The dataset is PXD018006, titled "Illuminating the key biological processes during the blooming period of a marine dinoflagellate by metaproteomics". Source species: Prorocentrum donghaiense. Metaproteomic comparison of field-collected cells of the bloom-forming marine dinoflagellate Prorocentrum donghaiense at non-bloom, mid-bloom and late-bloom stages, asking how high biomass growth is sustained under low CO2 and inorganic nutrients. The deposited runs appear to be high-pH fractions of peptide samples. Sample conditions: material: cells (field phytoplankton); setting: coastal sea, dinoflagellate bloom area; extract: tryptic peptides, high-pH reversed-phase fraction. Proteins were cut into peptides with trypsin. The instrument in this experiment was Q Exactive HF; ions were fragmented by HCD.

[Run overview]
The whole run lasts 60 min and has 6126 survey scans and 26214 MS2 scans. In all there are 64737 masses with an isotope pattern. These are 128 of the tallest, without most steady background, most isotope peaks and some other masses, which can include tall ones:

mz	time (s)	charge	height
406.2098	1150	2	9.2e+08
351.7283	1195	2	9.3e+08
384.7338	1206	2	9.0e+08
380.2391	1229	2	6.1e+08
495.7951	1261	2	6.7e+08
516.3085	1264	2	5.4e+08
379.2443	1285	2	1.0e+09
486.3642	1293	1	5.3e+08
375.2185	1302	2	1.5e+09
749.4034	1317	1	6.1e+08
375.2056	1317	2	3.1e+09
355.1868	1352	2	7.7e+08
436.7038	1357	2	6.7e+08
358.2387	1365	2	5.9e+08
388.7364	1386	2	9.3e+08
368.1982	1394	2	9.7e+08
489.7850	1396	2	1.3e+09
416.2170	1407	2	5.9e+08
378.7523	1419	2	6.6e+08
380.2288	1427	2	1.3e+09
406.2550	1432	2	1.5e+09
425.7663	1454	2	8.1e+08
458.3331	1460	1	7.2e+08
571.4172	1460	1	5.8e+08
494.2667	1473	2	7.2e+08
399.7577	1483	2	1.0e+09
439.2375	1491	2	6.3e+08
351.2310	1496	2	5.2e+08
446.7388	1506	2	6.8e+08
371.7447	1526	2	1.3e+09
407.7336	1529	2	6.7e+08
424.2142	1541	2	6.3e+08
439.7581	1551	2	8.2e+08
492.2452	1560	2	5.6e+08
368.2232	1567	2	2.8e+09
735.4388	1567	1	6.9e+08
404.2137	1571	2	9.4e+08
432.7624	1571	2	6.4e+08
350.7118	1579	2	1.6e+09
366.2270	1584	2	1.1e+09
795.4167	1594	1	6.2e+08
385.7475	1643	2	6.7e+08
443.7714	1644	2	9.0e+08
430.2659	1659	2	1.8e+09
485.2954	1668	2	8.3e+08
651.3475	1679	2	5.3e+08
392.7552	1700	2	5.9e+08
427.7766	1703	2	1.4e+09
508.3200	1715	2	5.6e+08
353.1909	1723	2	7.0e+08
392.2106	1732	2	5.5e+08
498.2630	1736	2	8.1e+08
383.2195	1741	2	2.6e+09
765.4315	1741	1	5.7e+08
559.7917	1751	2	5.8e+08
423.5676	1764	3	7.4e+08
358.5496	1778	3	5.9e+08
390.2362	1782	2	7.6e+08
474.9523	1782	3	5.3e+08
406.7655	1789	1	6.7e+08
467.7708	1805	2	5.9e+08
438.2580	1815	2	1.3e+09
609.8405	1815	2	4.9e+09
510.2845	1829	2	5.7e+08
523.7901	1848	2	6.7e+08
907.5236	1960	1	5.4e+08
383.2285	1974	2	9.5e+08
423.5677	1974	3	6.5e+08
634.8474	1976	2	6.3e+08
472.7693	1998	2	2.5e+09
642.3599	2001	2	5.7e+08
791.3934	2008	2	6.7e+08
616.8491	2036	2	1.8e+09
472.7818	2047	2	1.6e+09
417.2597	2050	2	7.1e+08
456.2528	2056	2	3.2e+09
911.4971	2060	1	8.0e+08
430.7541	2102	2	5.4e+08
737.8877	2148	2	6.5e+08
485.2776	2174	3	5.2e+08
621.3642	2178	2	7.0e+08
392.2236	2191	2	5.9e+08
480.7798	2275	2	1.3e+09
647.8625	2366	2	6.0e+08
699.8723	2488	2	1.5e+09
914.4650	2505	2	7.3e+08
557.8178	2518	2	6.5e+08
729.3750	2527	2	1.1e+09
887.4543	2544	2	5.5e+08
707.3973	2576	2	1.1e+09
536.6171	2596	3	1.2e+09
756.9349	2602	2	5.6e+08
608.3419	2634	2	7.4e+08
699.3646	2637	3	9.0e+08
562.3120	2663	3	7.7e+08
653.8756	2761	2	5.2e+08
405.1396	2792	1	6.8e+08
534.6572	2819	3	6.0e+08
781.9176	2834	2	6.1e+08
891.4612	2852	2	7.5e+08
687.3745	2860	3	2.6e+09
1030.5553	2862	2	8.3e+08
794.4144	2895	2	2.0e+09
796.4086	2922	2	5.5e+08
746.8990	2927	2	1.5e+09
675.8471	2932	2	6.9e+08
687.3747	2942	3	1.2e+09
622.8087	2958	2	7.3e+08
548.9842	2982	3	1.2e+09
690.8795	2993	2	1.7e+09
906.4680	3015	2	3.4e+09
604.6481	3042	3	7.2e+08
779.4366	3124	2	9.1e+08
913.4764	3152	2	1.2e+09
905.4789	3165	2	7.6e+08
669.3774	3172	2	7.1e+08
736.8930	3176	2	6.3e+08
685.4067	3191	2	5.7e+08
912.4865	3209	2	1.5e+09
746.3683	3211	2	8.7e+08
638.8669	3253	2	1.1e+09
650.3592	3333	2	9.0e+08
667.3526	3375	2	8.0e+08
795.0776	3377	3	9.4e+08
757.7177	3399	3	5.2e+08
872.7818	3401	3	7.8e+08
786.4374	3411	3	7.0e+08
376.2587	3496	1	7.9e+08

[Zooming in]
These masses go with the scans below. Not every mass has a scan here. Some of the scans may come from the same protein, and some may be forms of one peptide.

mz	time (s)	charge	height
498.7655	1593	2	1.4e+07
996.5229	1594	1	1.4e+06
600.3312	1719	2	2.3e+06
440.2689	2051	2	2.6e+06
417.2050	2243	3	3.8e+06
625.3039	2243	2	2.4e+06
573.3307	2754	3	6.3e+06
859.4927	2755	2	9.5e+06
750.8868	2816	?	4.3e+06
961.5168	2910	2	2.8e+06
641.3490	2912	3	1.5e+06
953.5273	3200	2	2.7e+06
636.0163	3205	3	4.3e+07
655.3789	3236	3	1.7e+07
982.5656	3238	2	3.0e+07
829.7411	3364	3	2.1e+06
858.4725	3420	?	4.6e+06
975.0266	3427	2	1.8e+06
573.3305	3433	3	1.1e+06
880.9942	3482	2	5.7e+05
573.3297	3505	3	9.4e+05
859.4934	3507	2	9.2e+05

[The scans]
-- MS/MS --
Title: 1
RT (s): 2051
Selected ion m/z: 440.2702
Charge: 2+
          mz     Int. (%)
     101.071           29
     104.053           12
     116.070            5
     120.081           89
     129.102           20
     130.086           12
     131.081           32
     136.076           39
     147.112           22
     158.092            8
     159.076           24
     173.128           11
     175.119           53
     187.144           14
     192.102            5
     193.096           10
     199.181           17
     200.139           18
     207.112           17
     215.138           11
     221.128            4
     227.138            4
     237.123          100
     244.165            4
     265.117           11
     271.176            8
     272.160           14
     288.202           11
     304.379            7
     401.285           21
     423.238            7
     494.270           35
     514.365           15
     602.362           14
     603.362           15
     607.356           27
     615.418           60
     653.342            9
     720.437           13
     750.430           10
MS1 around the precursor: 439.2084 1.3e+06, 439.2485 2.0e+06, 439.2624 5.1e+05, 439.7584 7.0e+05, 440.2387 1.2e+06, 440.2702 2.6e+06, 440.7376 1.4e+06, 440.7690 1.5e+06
Putative IDs:
* TYTILLR (doubtful)
* TYTLLLR (doubtful)
* TYTILIR (doubtful)
Source protein: PROP1-like PPR domain-containing protein (PCOR1329_LOCUS42767, A0ABN9TVP8, Prorocentrum cordatum)
Peak assignments under the best match: Imm-Y 136.076, y_1-NH3 158.092, y_1 175.119, a_2 237.123, b_2 265.117, y_2-NH3 271.176, y_2 288.202, y_3 401.285, y_4 514.365, y_5 615.418

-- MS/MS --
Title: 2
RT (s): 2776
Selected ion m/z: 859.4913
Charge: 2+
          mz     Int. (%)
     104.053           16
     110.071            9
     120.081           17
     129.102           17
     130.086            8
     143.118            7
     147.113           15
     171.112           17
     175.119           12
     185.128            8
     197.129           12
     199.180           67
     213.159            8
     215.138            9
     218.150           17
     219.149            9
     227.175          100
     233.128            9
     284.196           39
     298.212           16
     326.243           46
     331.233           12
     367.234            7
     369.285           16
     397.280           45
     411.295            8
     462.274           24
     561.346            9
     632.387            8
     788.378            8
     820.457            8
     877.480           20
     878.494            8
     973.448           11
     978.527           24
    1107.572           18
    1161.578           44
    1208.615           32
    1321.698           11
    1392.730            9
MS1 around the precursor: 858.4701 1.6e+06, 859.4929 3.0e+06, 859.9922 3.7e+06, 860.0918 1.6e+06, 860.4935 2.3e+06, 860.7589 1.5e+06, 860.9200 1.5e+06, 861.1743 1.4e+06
Putative IDs:
* LIVALTETGSTAVMLAK (confident)
Source protein: Pyruvate kinase (PCOR1329_LOCUS84271, A0ABN9YET0, Prorocentrum cordatum)
Peak assignments: Imm-M 104.053, y_1-H2O 129.102, y_1-NH3 130.086, int. VA-CO 143.118, y_1 147.113, int. VA 171.112, int. AL 185.128, int. LT-H2O 197.129, a_2 199.180, int. IV 213.159, int. LT 215.138, y_2 218.150, b_2 227.175, int. IVA 284.196, b_3 326.243, y_3 331.233, a_4 369.285, b_4 397.280, y_4 462.274, y_5 561.346, y_8 820.457, y_9 877.480, y_10 978.527, y_11 1107.572, y_12 1208.615, y_13 1321.698, y_14 1392.730

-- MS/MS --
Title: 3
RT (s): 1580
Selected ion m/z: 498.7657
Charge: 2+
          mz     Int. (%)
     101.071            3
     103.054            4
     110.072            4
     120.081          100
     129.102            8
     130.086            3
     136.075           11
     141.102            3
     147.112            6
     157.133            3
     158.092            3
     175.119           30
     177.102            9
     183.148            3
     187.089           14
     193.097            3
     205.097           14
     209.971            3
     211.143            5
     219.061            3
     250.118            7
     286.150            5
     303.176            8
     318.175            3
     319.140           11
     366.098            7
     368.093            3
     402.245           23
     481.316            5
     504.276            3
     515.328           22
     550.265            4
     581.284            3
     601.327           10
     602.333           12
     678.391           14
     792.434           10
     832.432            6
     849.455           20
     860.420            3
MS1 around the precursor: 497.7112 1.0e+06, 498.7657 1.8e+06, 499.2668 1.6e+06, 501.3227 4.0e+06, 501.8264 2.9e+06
Putative IDs:
* FGNYIVQR (confident)
Source protein: PUM-HD domain-containing protein (PCOR1329_LOCUS21377, A0ABN9RJS2, Prorocentrum cordatum)
Peak assignments: Imm-Q 101.071, Imm-F 120.081, Imm-Y 136.075, y_1-NH3 158.092, y_1 175.119, a_2 177.102, b_2 205.097, y_2-NH3 286.150, y_2 303.176, b_3 319.140, y_3 402.245, y_4 515.328, y_5 678.391, y_6 792.434, y_7-NH3 832.432, y_7 849.455

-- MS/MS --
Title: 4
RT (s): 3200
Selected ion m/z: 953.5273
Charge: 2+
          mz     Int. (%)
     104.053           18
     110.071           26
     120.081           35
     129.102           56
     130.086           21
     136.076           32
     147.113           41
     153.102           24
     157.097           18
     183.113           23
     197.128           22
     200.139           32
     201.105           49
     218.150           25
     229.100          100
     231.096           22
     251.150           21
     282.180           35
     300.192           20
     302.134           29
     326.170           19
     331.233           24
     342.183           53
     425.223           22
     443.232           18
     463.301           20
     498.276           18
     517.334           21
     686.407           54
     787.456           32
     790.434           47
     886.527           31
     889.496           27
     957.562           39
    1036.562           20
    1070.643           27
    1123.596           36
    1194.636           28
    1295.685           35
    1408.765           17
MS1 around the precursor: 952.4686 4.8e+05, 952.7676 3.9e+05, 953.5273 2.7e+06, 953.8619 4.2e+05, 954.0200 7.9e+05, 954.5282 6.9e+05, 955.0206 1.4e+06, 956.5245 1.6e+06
Putative IDs:
* GVIPMLTASFVGTDSVIAK (fairly confident)
Source protein: Pyruvate kinase (PCOR1329_LOCUS84271, A0ABN9YET0, Prorocentrum cordatum)
Peak assignments: Imm-M 104.053, Imm-F 120.081, a_2 129.102, y_1-NH3 130.086, y_1 147.113, b_2 157.097, y_2-H2O 200.139, y_2 218.150, int. SVI-H2O 282.180, int. SVI 300.192, int. DSV 302.134, y_3 331.233, int. IPM 342.183, int. PMLT 443.232, b_5 498.276, y_5 517.334, y_8 790.434, y_9 889.496, y_10 1036.562, y_11 1123.596, y_12 1194.636, y_13 1295.685, y_14 1408.765

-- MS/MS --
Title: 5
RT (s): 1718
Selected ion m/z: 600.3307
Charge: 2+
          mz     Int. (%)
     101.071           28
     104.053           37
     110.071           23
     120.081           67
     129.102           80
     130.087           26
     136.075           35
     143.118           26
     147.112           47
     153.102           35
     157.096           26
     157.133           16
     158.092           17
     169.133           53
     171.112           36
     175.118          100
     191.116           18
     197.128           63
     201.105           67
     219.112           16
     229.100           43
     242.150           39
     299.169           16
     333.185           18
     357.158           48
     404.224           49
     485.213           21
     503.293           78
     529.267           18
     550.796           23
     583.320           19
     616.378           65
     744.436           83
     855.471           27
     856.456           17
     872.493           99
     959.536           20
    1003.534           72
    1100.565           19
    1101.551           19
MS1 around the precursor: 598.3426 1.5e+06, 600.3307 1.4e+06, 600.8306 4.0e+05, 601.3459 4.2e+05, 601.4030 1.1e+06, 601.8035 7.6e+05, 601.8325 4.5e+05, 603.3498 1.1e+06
Putative IDs:
* VPMQQIVAASR (confident)
Source protein: UVR domain-containing protein (PCOR1329_LOCUS1094, A0ABN9P9W5, Prorocentrum cordatum)
Peak assignments: Imm-Q 101.071, Imm-M 104.053, int. VA-CO 143.118, y_1-NH3 158.092, a_2 169.133, int. VA 171.112, y_1 175.118, b_2 197.128, int. PM-CO 201.105, int. PM 229.100, int. QI 242.150, y_3 333.185, int. PMQ 357.158, y_4 404.224, y_5 503.293, y_10²⁺ 550.796, y_6 616.378, y_7 744.436, y_8-NH3 855.471, y_8 872.493, y_9 1003.534

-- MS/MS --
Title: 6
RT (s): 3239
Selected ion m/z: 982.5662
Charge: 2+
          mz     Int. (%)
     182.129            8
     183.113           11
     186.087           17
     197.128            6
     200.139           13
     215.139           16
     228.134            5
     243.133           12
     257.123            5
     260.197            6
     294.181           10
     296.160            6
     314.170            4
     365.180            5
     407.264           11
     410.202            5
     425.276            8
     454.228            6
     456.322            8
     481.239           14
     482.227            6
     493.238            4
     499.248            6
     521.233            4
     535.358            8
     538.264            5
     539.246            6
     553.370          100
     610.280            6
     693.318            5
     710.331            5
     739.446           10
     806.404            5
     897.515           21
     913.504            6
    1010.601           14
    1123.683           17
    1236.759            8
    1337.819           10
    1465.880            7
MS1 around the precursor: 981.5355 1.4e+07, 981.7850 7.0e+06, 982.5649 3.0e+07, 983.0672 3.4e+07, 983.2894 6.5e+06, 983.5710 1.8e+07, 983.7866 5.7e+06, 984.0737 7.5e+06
Putative IDs:
* ELANAGATIIIGTWPPVLK (confident)
Source protein: Enoyl-[acyl-carrier-protein] reductase (NADH) (PCOR1329_LOCUS30084, A0ABN9SJG9, Prorocentrum cordatum)
Peak assignments: int. AN 186.087, int. PV 197.128, a_2 215.139, b_2 243.133, int. ANA 257.123, y_2 260.197, int. PPV 294.181, b_3-H2O 296.160, b_3 314.170, int. PPVL 407.264, b_4-H2O 410.202, y_4 456.322, b_5-H2O 481.239, b_5-NH3 482.227, b_5 499.248, b_6-H2O 538.264, b_6-NH3 539.246, y_5 553.370, b_7-NH3 610.280, y_6 739.446, y_8 897.515, y_9 1010.601, y_10 1123.683, y_11 1236.759, y_12 1337.819, y_14 1465.880

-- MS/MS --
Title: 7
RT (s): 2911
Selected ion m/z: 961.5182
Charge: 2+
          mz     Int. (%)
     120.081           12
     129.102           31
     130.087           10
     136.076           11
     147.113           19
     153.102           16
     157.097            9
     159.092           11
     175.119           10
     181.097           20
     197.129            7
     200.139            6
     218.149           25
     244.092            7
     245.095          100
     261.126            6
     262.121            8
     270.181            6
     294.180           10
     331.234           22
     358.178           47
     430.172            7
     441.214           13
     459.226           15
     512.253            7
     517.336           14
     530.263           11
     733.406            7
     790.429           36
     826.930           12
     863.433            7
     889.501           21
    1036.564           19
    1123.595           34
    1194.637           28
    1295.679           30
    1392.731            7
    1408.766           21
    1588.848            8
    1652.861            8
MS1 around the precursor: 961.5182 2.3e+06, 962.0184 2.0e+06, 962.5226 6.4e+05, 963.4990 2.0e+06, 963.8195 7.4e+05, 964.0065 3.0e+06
Compared with scan 4, this peptide measures about 15.98 Da heavier. Shared peaks include that scan's y_5, y_8, y_9, y_10, y_11, y_12, y_13 and y_14.
Putative IDs:
* GVIPM[+15.9949]LTASFVGTDSVIAK (confident)
Source protein: Pyruvate kinase (PCOR1329_LOCUS84271, A0ABN9YET0, Prorocentrum cordatum)
Peak assignments: Imm-F 120.081, a_2 129.102, y_1-NH3 130.087, y_1 147.113, b_2 157.097, y_2-H2O 200.139, y_2 218.149, int. PM[+15.9949] 245.095, int. M[+15.9949]L 261.126, b_3 270.181, y_3 331.234, int. IPM[+15.9949] 358.178, int. PM[+15.9949]LT 459.226, y_5 517.336, int. PM[+15.9949]LTA 530.263, y_7 733.406, y_8 790.429, y_16²⁺ 826.930, y_9 889.501, y_10 1036.564, y_11 1123.595, y_12 1194.637, y_13 1295.679, y_14 1408.766, y_16-CH4SO 1588.848, y_16 1652.861

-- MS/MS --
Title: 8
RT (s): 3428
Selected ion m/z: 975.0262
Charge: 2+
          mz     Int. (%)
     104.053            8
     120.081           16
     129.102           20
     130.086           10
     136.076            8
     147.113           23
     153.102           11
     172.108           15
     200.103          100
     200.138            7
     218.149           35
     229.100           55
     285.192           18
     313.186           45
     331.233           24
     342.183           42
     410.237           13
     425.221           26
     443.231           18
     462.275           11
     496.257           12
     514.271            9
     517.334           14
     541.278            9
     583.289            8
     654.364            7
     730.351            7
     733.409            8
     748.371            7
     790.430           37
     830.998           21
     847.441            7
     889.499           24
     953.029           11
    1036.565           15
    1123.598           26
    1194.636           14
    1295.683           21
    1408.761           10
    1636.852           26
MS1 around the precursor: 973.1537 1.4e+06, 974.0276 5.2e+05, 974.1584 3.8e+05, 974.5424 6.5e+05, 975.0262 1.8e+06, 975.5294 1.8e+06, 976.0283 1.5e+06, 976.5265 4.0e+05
Relative to scan 4, the neutral mass is about 43.00 Da heavier. Recurring here: that scan's y_5, y_8, y_9, y_10, y_11, y_12, y_13 and y_14. Moved by the same mass: scan 4's b_5 to 541.278.
Putative IDs:
* [+43.0058]-GVIPMLTASFVGTDSVIAK (fairly confident)
Source protein: Pyruvate kinase (PCOR1329_LOCUS84271, A0ABN9YET0, Prorocentrum cordatum)
Peak assignments: Imm-M 104.053, Imm-F 120.081, y_1-H2O 129.102, y_1-NH3 130.086, y_1 147.113, a_2 172.108, b_2 200.103, y_2-H2O 200.138, y_2 218.149, int. PM 229.100, a_3 285.192, b_3 313.186, y_3 331.233, int. IPM 342.183, b_4 410.237, int. PMLT 443.231, int. PMLTA 514.271, y_5 517.334, b_5 541.278, b_6 654.364, y_7 733.409, y_8 790.430, y_9 889.499, y_10 1036.565, y_11 1123.598, y_12 1194.636, y_13 1295.683, y_14 1408.761, y_16 1636.852

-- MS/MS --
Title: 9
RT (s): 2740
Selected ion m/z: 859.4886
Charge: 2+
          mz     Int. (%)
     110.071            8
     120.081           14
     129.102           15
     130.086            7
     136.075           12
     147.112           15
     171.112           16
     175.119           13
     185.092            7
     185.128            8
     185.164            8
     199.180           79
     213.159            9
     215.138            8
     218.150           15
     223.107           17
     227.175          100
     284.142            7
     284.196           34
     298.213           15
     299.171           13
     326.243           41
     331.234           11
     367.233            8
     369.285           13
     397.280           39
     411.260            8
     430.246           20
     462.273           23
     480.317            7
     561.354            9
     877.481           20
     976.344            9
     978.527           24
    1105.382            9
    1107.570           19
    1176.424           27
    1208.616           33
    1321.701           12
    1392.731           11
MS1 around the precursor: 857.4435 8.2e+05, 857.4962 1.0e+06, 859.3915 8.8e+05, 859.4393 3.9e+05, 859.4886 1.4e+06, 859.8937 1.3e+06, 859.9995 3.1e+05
The same precursor as scan 2. Recurring here: scan 2's y_3, y_4, y_9, y_10, y_11, y_12, y_13 and y_14.
Putative IDs:
* LIVALTETGSTAVMLAK (confident)
Source protein: Pyruvate kinase (PCOR1329_LOCUS84271, A0ABN9YET0, Prorocentrum cordatum)
Peak assignments: y_1-H2O 129.102, y_1-NH3 130.086, y_1 147.112, int. VA 171.112, int. AL 185.128, int. IV-CO 185.164, a_2 199.180, int. IV 213.159, int. LT 215.138, y_2 218.150, b_2 227.175, int. IVA 284.196, b_3 326.243, y_3 331.234, a_4 369.285, b_4 397.280, y_4 462.273, y_9 877.481, y_10 978.527, y_11 1107.570, y_12 1208.616, y_13 1321.701, y_14 1392.731

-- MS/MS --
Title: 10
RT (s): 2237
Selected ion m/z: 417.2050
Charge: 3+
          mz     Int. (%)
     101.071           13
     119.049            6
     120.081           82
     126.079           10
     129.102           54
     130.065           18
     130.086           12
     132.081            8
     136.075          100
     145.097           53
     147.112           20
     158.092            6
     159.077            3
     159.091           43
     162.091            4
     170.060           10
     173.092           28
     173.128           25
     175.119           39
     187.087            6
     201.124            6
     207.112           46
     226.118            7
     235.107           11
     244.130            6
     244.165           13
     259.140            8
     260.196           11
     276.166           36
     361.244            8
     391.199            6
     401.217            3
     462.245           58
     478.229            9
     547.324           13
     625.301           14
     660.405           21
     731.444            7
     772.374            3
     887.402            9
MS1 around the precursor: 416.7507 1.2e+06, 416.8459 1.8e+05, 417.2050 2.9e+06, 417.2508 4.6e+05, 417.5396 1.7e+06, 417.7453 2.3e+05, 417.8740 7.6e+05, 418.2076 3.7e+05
Putative IDs:
* SFKDFYWTR (confident)
Source protein: Uncharacterized protein (PCOR1329_LOCUS58192, A0ABN9VL82, Prorocentrum cordatum)
Peak assignments: Imm-F 120.081, Imm-Y 136.075, y_1-NH3 158.092, Imm-W 159.091, y_1 175.119, a_2 207.112, b_2 235.107, int. KD 244.130, y_2-NH3 259.140, y_2 276.166, int. FKD 391.199, y_3 462.245, b_4 478.229, b_5 625.301, y_5 772.374, y_6 887.402

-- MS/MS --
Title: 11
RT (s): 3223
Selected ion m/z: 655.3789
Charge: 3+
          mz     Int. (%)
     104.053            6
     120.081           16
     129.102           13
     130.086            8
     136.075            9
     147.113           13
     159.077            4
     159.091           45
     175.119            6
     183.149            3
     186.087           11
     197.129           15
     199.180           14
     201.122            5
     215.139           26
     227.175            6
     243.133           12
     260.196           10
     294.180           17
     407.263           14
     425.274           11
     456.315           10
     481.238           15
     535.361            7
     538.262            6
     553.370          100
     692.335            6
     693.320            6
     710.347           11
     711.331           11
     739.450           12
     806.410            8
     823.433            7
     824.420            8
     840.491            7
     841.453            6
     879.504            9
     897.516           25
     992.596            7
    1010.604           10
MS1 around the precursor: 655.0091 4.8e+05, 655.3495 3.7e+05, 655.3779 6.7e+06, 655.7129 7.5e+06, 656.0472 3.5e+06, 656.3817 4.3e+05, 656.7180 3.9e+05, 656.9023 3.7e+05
The same neutral mass as scan 6, in a different charge state and at about the same time. Shared peaks include scan 6's b_2, y_2, y_4, y_5, y_6, y_8 and y_9.
Putative IDs:
* ELANAGATIIIGTWPPVLK (confident)
Source protein: Enoyl-[acyl-carrier-protein] reductase (NADH) (PCOR1329_LOCUS30084, A0ABN9SJG9, Prorocentrum cordatum)
Peak assignments: y_1-H2O 129.102, y_1-NH3 130.086, y_1 147.113, int. GT 159.077, Imm-W 159.091, int. AN 186.087, int. PV 197.129, int. II-CO 199.180, a_2 215.139, int. II 227.175, b_2 243.133, y_2 260.196, int. PPV 294.180, int. PPVL 407.263, y_4 456.315, b_5-H2O 481.238, b_6-H2O 538.262, y_5 553.370, b_8-H2O 710.347, b_8-NH3 711.331, y_6 739.450, b_9-H2O 823.433, b_9-NH3 824.420, y_7 840.491, b_9 841.453, y_8-H2O 879.504, y_8 897.516, y_9-H2O 992.596, y_9 1010.604

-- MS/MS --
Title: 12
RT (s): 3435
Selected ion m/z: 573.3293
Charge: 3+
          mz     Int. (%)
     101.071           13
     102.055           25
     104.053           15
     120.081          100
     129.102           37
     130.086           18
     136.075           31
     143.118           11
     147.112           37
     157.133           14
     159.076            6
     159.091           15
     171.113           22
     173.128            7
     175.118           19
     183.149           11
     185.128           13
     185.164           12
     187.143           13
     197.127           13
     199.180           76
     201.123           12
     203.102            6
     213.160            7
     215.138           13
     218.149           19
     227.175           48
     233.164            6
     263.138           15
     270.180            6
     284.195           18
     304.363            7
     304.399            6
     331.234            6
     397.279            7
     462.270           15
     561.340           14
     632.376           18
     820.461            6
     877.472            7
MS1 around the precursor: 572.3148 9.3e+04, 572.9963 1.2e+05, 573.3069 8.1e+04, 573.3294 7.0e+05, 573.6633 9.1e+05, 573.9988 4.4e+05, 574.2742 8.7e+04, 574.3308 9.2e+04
Same neutral mass as scan 2, in a different charge state, but 11 min later. The peaks in common include that scan's b_4, y_1, y_2, y_3, y_4, y_5, y_8 and y_9.
Putative IDs:
* LIVALTETGSTAVMLAK (confident)
Source protein: Pyruvate kinase (PCOR1329_LOCUS84271, A0ABN9YET0, Prorocentrum cordatum)
Peak assignments: Imm-E 102.055, Imm-M 104.053, y_1-H2O 129.102, y_1-NH3 130.086, int. VA-CO 143.118, y_1 147.112, int. AL-CO 157.133, int. TG 159.076, int. VA 171.113, int. AL 185.128, int. IV-CO 185.164, int. LT-CO 187.143, int. LT-H2O 197.127, a_2 199.180, y_2-NH3 201.123, int. IV 213.160, int. LT 215.138, y_2 218.149, b_2 227.175, int. IVA 284.195, y_3 331.234, b_4 397.279, y_4 462.270, y_5 561.340, y_6 632.376, y_8 820.461, y_9 877.472

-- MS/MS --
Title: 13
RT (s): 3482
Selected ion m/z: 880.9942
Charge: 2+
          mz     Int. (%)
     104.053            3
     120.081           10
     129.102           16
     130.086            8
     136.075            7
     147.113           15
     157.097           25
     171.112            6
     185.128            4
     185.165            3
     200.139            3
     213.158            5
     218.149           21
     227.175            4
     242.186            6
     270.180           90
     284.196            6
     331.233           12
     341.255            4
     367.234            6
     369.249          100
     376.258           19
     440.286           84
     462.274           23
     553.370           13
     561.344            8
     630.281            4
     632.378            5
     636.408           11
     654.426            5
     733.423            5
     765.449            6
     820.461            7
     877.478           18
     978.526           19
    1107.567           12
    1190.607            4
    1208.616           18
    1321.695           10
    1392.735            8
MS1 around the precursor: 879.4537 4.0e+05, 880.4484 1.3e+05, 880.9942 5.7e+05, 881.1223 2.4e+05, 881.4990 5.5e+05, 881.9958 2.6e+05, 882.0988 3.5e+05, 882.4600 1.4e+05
Against scan 2, this peptide measures about 43.01 Da heavier. Recurring here: scan 2's y_5, y_8, y_9, y_10, y_11, y_12, y_13 and y_14. Moved by the same mass: that scan's b_2 to 270.180, b_3 to 369.249, b_4 to 440.286.
Putative IDs:
* [+43.0058]-LIVALTETGSTAVMLAK (fairly confident)
Source protein: Pyruvate kinase (PCOR1329_LOCUS84271, A0ABN9YET0, Prorocentrum cordatum)
Peak assignments: Imm-M 104.053, a_1 129.102, y_1-NH3 130.086, y_1 147.113, b_1 157.097, int. VA 171.112, int. AL 185.128, int. IV-CO 185.165, y_2-H2O 200.139, int. IV 213.158, y_2 218.149, a_2 242.186, b_2 270.180, int. IVA 284.196, y_3 331.233, a_3 341.255, b_3 369.249, b_4 440.286, y_4 462.274, b_5 553.370, y_5 561.344, y_6 632.378, b_6-H2O 636.408, y_7 733.423, b_7-H2O 765.449, y_8 820.461, y_9 877.478, y_10 978.526, y_11 1107.567, y_12-H2O 1190.607, y_12 1208.616, y_13 1321.695, y_14 1392.735

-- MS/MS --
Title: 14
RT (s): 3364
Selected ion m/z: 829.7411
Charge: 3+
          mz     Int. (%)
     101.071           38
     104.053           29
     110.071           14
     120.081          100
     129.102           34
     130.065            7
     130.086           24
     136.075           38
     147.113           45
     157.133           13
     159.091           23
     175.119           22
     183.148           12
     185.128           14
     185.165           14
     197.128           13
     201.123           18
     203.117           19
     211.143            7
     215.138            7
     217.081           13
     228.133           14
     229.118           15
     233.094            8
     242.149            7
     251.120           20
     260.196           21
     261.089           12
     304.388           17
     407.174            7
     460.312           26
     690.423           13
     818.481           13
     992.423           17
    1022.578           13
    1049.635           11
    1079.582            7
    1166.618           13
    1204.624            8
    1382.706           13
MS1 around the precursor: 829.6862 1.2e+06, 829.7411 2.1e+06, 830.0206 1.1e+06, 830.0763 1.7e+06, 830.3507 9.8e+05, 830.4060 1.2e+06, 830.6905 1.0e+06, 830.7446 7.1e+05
Putative IDs:
* FMQWDGNILTDSGGFQMVSLLK (confident)
Source protein: Queuine tRNA-ribosyltransferase catalytic subunit 1 (PCOR1329_LOCUS70709, A0ABN9WUJ4, Prorocentrum cordatum)
Peak assignments: Imm-Q 101.071, Imm-M 104.053, Imm-F 120.081, y_1-H2O 129.102, y_1-NH3 130.086, y_1 147.113, Imm-W 159.091, int. LT-H2O 197.128, int. SL 201.123, int. LT 215.138, int. TD 217.081, int. NI 228.133, a_2 251.120, y_2 260.196, b_3 407.174, y_4 460.312, y_6 690.423, y_7 818.481, b_8 992.423, y_9 1022.578, y_10 1079.582, y_11 1166.618, y_13 1382.706

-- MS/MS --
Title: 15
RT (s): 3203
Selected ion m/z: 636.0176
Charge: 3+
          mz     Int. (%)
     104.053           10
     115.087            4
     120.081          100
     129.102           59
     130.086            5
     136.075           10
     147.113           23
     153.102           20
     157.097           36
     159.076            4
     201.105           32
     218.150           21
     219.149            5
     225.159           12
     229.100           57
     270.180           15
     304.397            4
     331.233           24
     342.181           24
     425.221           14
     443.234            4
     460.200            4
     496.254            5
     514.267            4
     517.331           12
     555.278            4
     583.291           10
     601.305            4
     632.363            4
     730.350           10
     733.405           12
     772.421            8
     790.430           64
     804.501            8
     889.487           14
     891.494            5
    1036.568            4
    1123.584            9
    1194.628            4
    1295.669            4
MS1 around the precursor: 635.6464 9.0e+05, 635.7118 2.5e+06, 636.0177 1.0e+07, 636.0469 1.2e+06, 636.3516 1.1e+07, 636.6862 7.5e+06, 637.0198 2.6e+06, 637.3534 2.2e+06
The same neutral mass as scan 4, in a different charge state and at about the same time. Recurring here: scan 4's y_3, y_5, y_8, y_9, y_10, y_11, y_12 and y_13.
Putative IDs:
* GVIPMLTASFVGTDSVIAK (confident)
Source protein: Pyruvate kinase (PCOR1329_LOCUS84271, A0ABN9YET0, Prorocentrum cordatum)
Peak assignments: Imm-M 104.053, Imm-F 120.081, a_2 129.102, y_1-NH3 130.086, y_1 147.113, b_2 157.097, int. AS 159.076, int. PM-CO 201.105, y_2 218.150, int. PM 229.100, b_3 270.180, y_3 331.233, int. IPM 342.181, int. PMLTA 514.267, y_5 517.331, y_6 632.363, y_7 733.405, y_8-H2O 772.421, y_8 790.430, y_9 889.487, y_10 1036.568, y_11 1123.584, y_12 1194.628, y_13 1295.669

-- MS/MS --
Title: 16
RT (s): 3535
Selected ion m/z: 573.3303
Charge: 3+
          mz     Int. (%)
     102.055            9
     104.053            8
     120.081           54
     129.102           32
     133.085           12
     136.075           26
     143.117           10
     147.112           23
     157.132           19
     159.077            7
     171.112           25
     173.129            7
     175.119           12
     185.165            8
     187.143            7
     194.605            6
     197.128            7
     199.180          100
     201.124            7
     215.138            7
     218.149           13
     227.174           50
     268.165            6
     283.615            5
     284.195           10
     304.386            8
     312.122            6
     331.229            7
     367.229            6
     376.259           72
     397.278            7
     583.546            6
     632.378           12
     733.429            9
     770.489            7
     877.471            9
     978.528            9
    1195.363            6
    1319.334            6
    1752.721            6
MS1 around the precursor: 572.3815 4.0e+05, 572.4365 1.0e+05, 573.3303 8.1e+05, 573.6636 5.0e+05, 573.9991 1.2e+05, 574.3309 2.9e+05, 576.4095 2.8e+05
Same neutral mass as scan 2, in a different charge state, but 13 min later. Recurring here: that scan's b_2, b_4, y_1, y_2, y_3, y_9 and y_10.
Putative IDs:
* LIVALTETGSTAVMLAK (confident)
Source protein: Pyruvate kinase (PCOR1329_LOCUS84271, A0ABN9YET0, Prorocentrum cordatum)
Peak assignments: Imm-E 102.055, Imm-M 104.053, y_1-H2O 129.102, y_1 147.112, a_2 199.180, y_2-NH3 201.124, y_2 218.149, b_2 227.174, int. IVA 284.195, y_3 331.229, b_4 397.278, y_6 632.378, y_7 733.429, y_9 877.471, y_10 978.528

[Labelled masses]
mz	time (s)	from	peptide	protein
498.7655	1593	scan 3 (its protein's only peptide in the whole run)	FGNYIVQR	PUM-HD domain-containing protein (A0ABN9RJS2) (rests on one peptide)
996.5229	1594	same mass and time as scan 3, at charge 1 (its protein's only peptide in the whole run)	FGNYIVQR	PUM-HD domain-containing protein (A0ABN9RJS2) (rests on one peptide)
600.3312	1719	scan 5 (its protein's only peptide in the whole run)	VPMQQIVAASR	UVR domain-containing protein (A0ABN9P9W5) (rests on one peptide)
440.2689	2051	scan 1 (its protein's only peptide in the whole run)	TYTILLR (I or L uncertain)	PROP1-like PPR domain-containing protein (A0ABN9TVP8) (rests on one peptide)
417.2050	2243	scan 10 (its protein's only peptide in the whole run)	SFKDFYWTR	Uncharacterized protein (A0ABN9VL82) (rests on one peptide)
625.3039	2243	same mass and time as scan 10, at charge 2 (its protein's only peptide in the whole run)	SFKDFYWTR	Uncharacterized protein (A0ABN9VL82) (rests on one peptide)
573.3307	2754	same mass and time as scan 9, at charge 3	LIVALTETGSTAVMLAK	Pyruvate kinase (A0ABN9YET0)
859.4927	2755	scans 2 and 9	LIVALTETGSTAVMLAK	Pyruvate kinase (A0ABN9YET0)
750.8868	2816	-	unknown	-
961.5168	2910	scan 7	GVIPM[+15.9949]LTASFVGTDSVIAK	Pyruvate kinase (A0ABN9YET0)
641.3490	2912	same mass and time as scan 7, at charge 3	GVIPM[+15.9949]LTASFVGTDSVIAK	Pyruvate kinase (A0ABN9YET0)
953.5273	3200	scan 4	GVIPMLTASFVGTDSVIAK	Pyruvate kinase (A0ABN9YET0)
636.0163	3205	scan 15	GVIPMLTASFVGTDSVIAK	Pyruvate kinase (A0ABN9YET0)
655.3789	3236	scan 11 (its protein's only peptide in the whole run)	ELANAGATIIIGTWPPVLK	Enoyl-[acyl-carrier-protein] reductase (NADH) (A0ABN9SJG9) (rests on one peptide)
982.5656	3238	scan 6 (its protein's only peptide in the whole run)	ELANAGATIIIGTWPPVLK	Enoyl-[acyl-carrier-protein] reductase (NADH) (A0ABN9SJG9) (rests on one peptide)
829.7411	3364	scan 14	FMQWDGNILTDSGGFQMVSLLK	Queuine tRNA-ribosyltransferase catalytic subunit 1 (A0ABN9WUJ4)
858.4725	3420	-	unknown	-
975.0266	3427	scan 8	[+43.0058]-GVIPMLTASFVGTDSVIAK	Pyruvate kinase (A0ABN9YET0)
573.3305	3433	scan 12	LIVALTETGSTAVMLAK	Pyruvate kinase (A0ABN9YET0)
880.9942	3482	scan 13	[+43.0058]-LIVALTETGSTAVMLAK	Pyruvate kinase (A0ABN9YET0)
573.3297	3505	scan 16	LIVALTETGSTAVMLAK	Pyruvate kinase (A0ABN9YET0)
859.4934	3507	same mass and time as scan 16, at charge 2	LIVALTETGSTAVMLAK	Pyruvate kinase (A0ABN9YET0)

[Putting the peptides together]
- Scans 2, 4, 7, 8, 9, 12, 13, 15 and 16: 2 peptides of Pyruvate kinase (PCOR1329_LOCUS84271, A0ABN9YET0, Prorocentrum cordatum). These scans cover residues 432-448 and 473-491 of its 531 residues.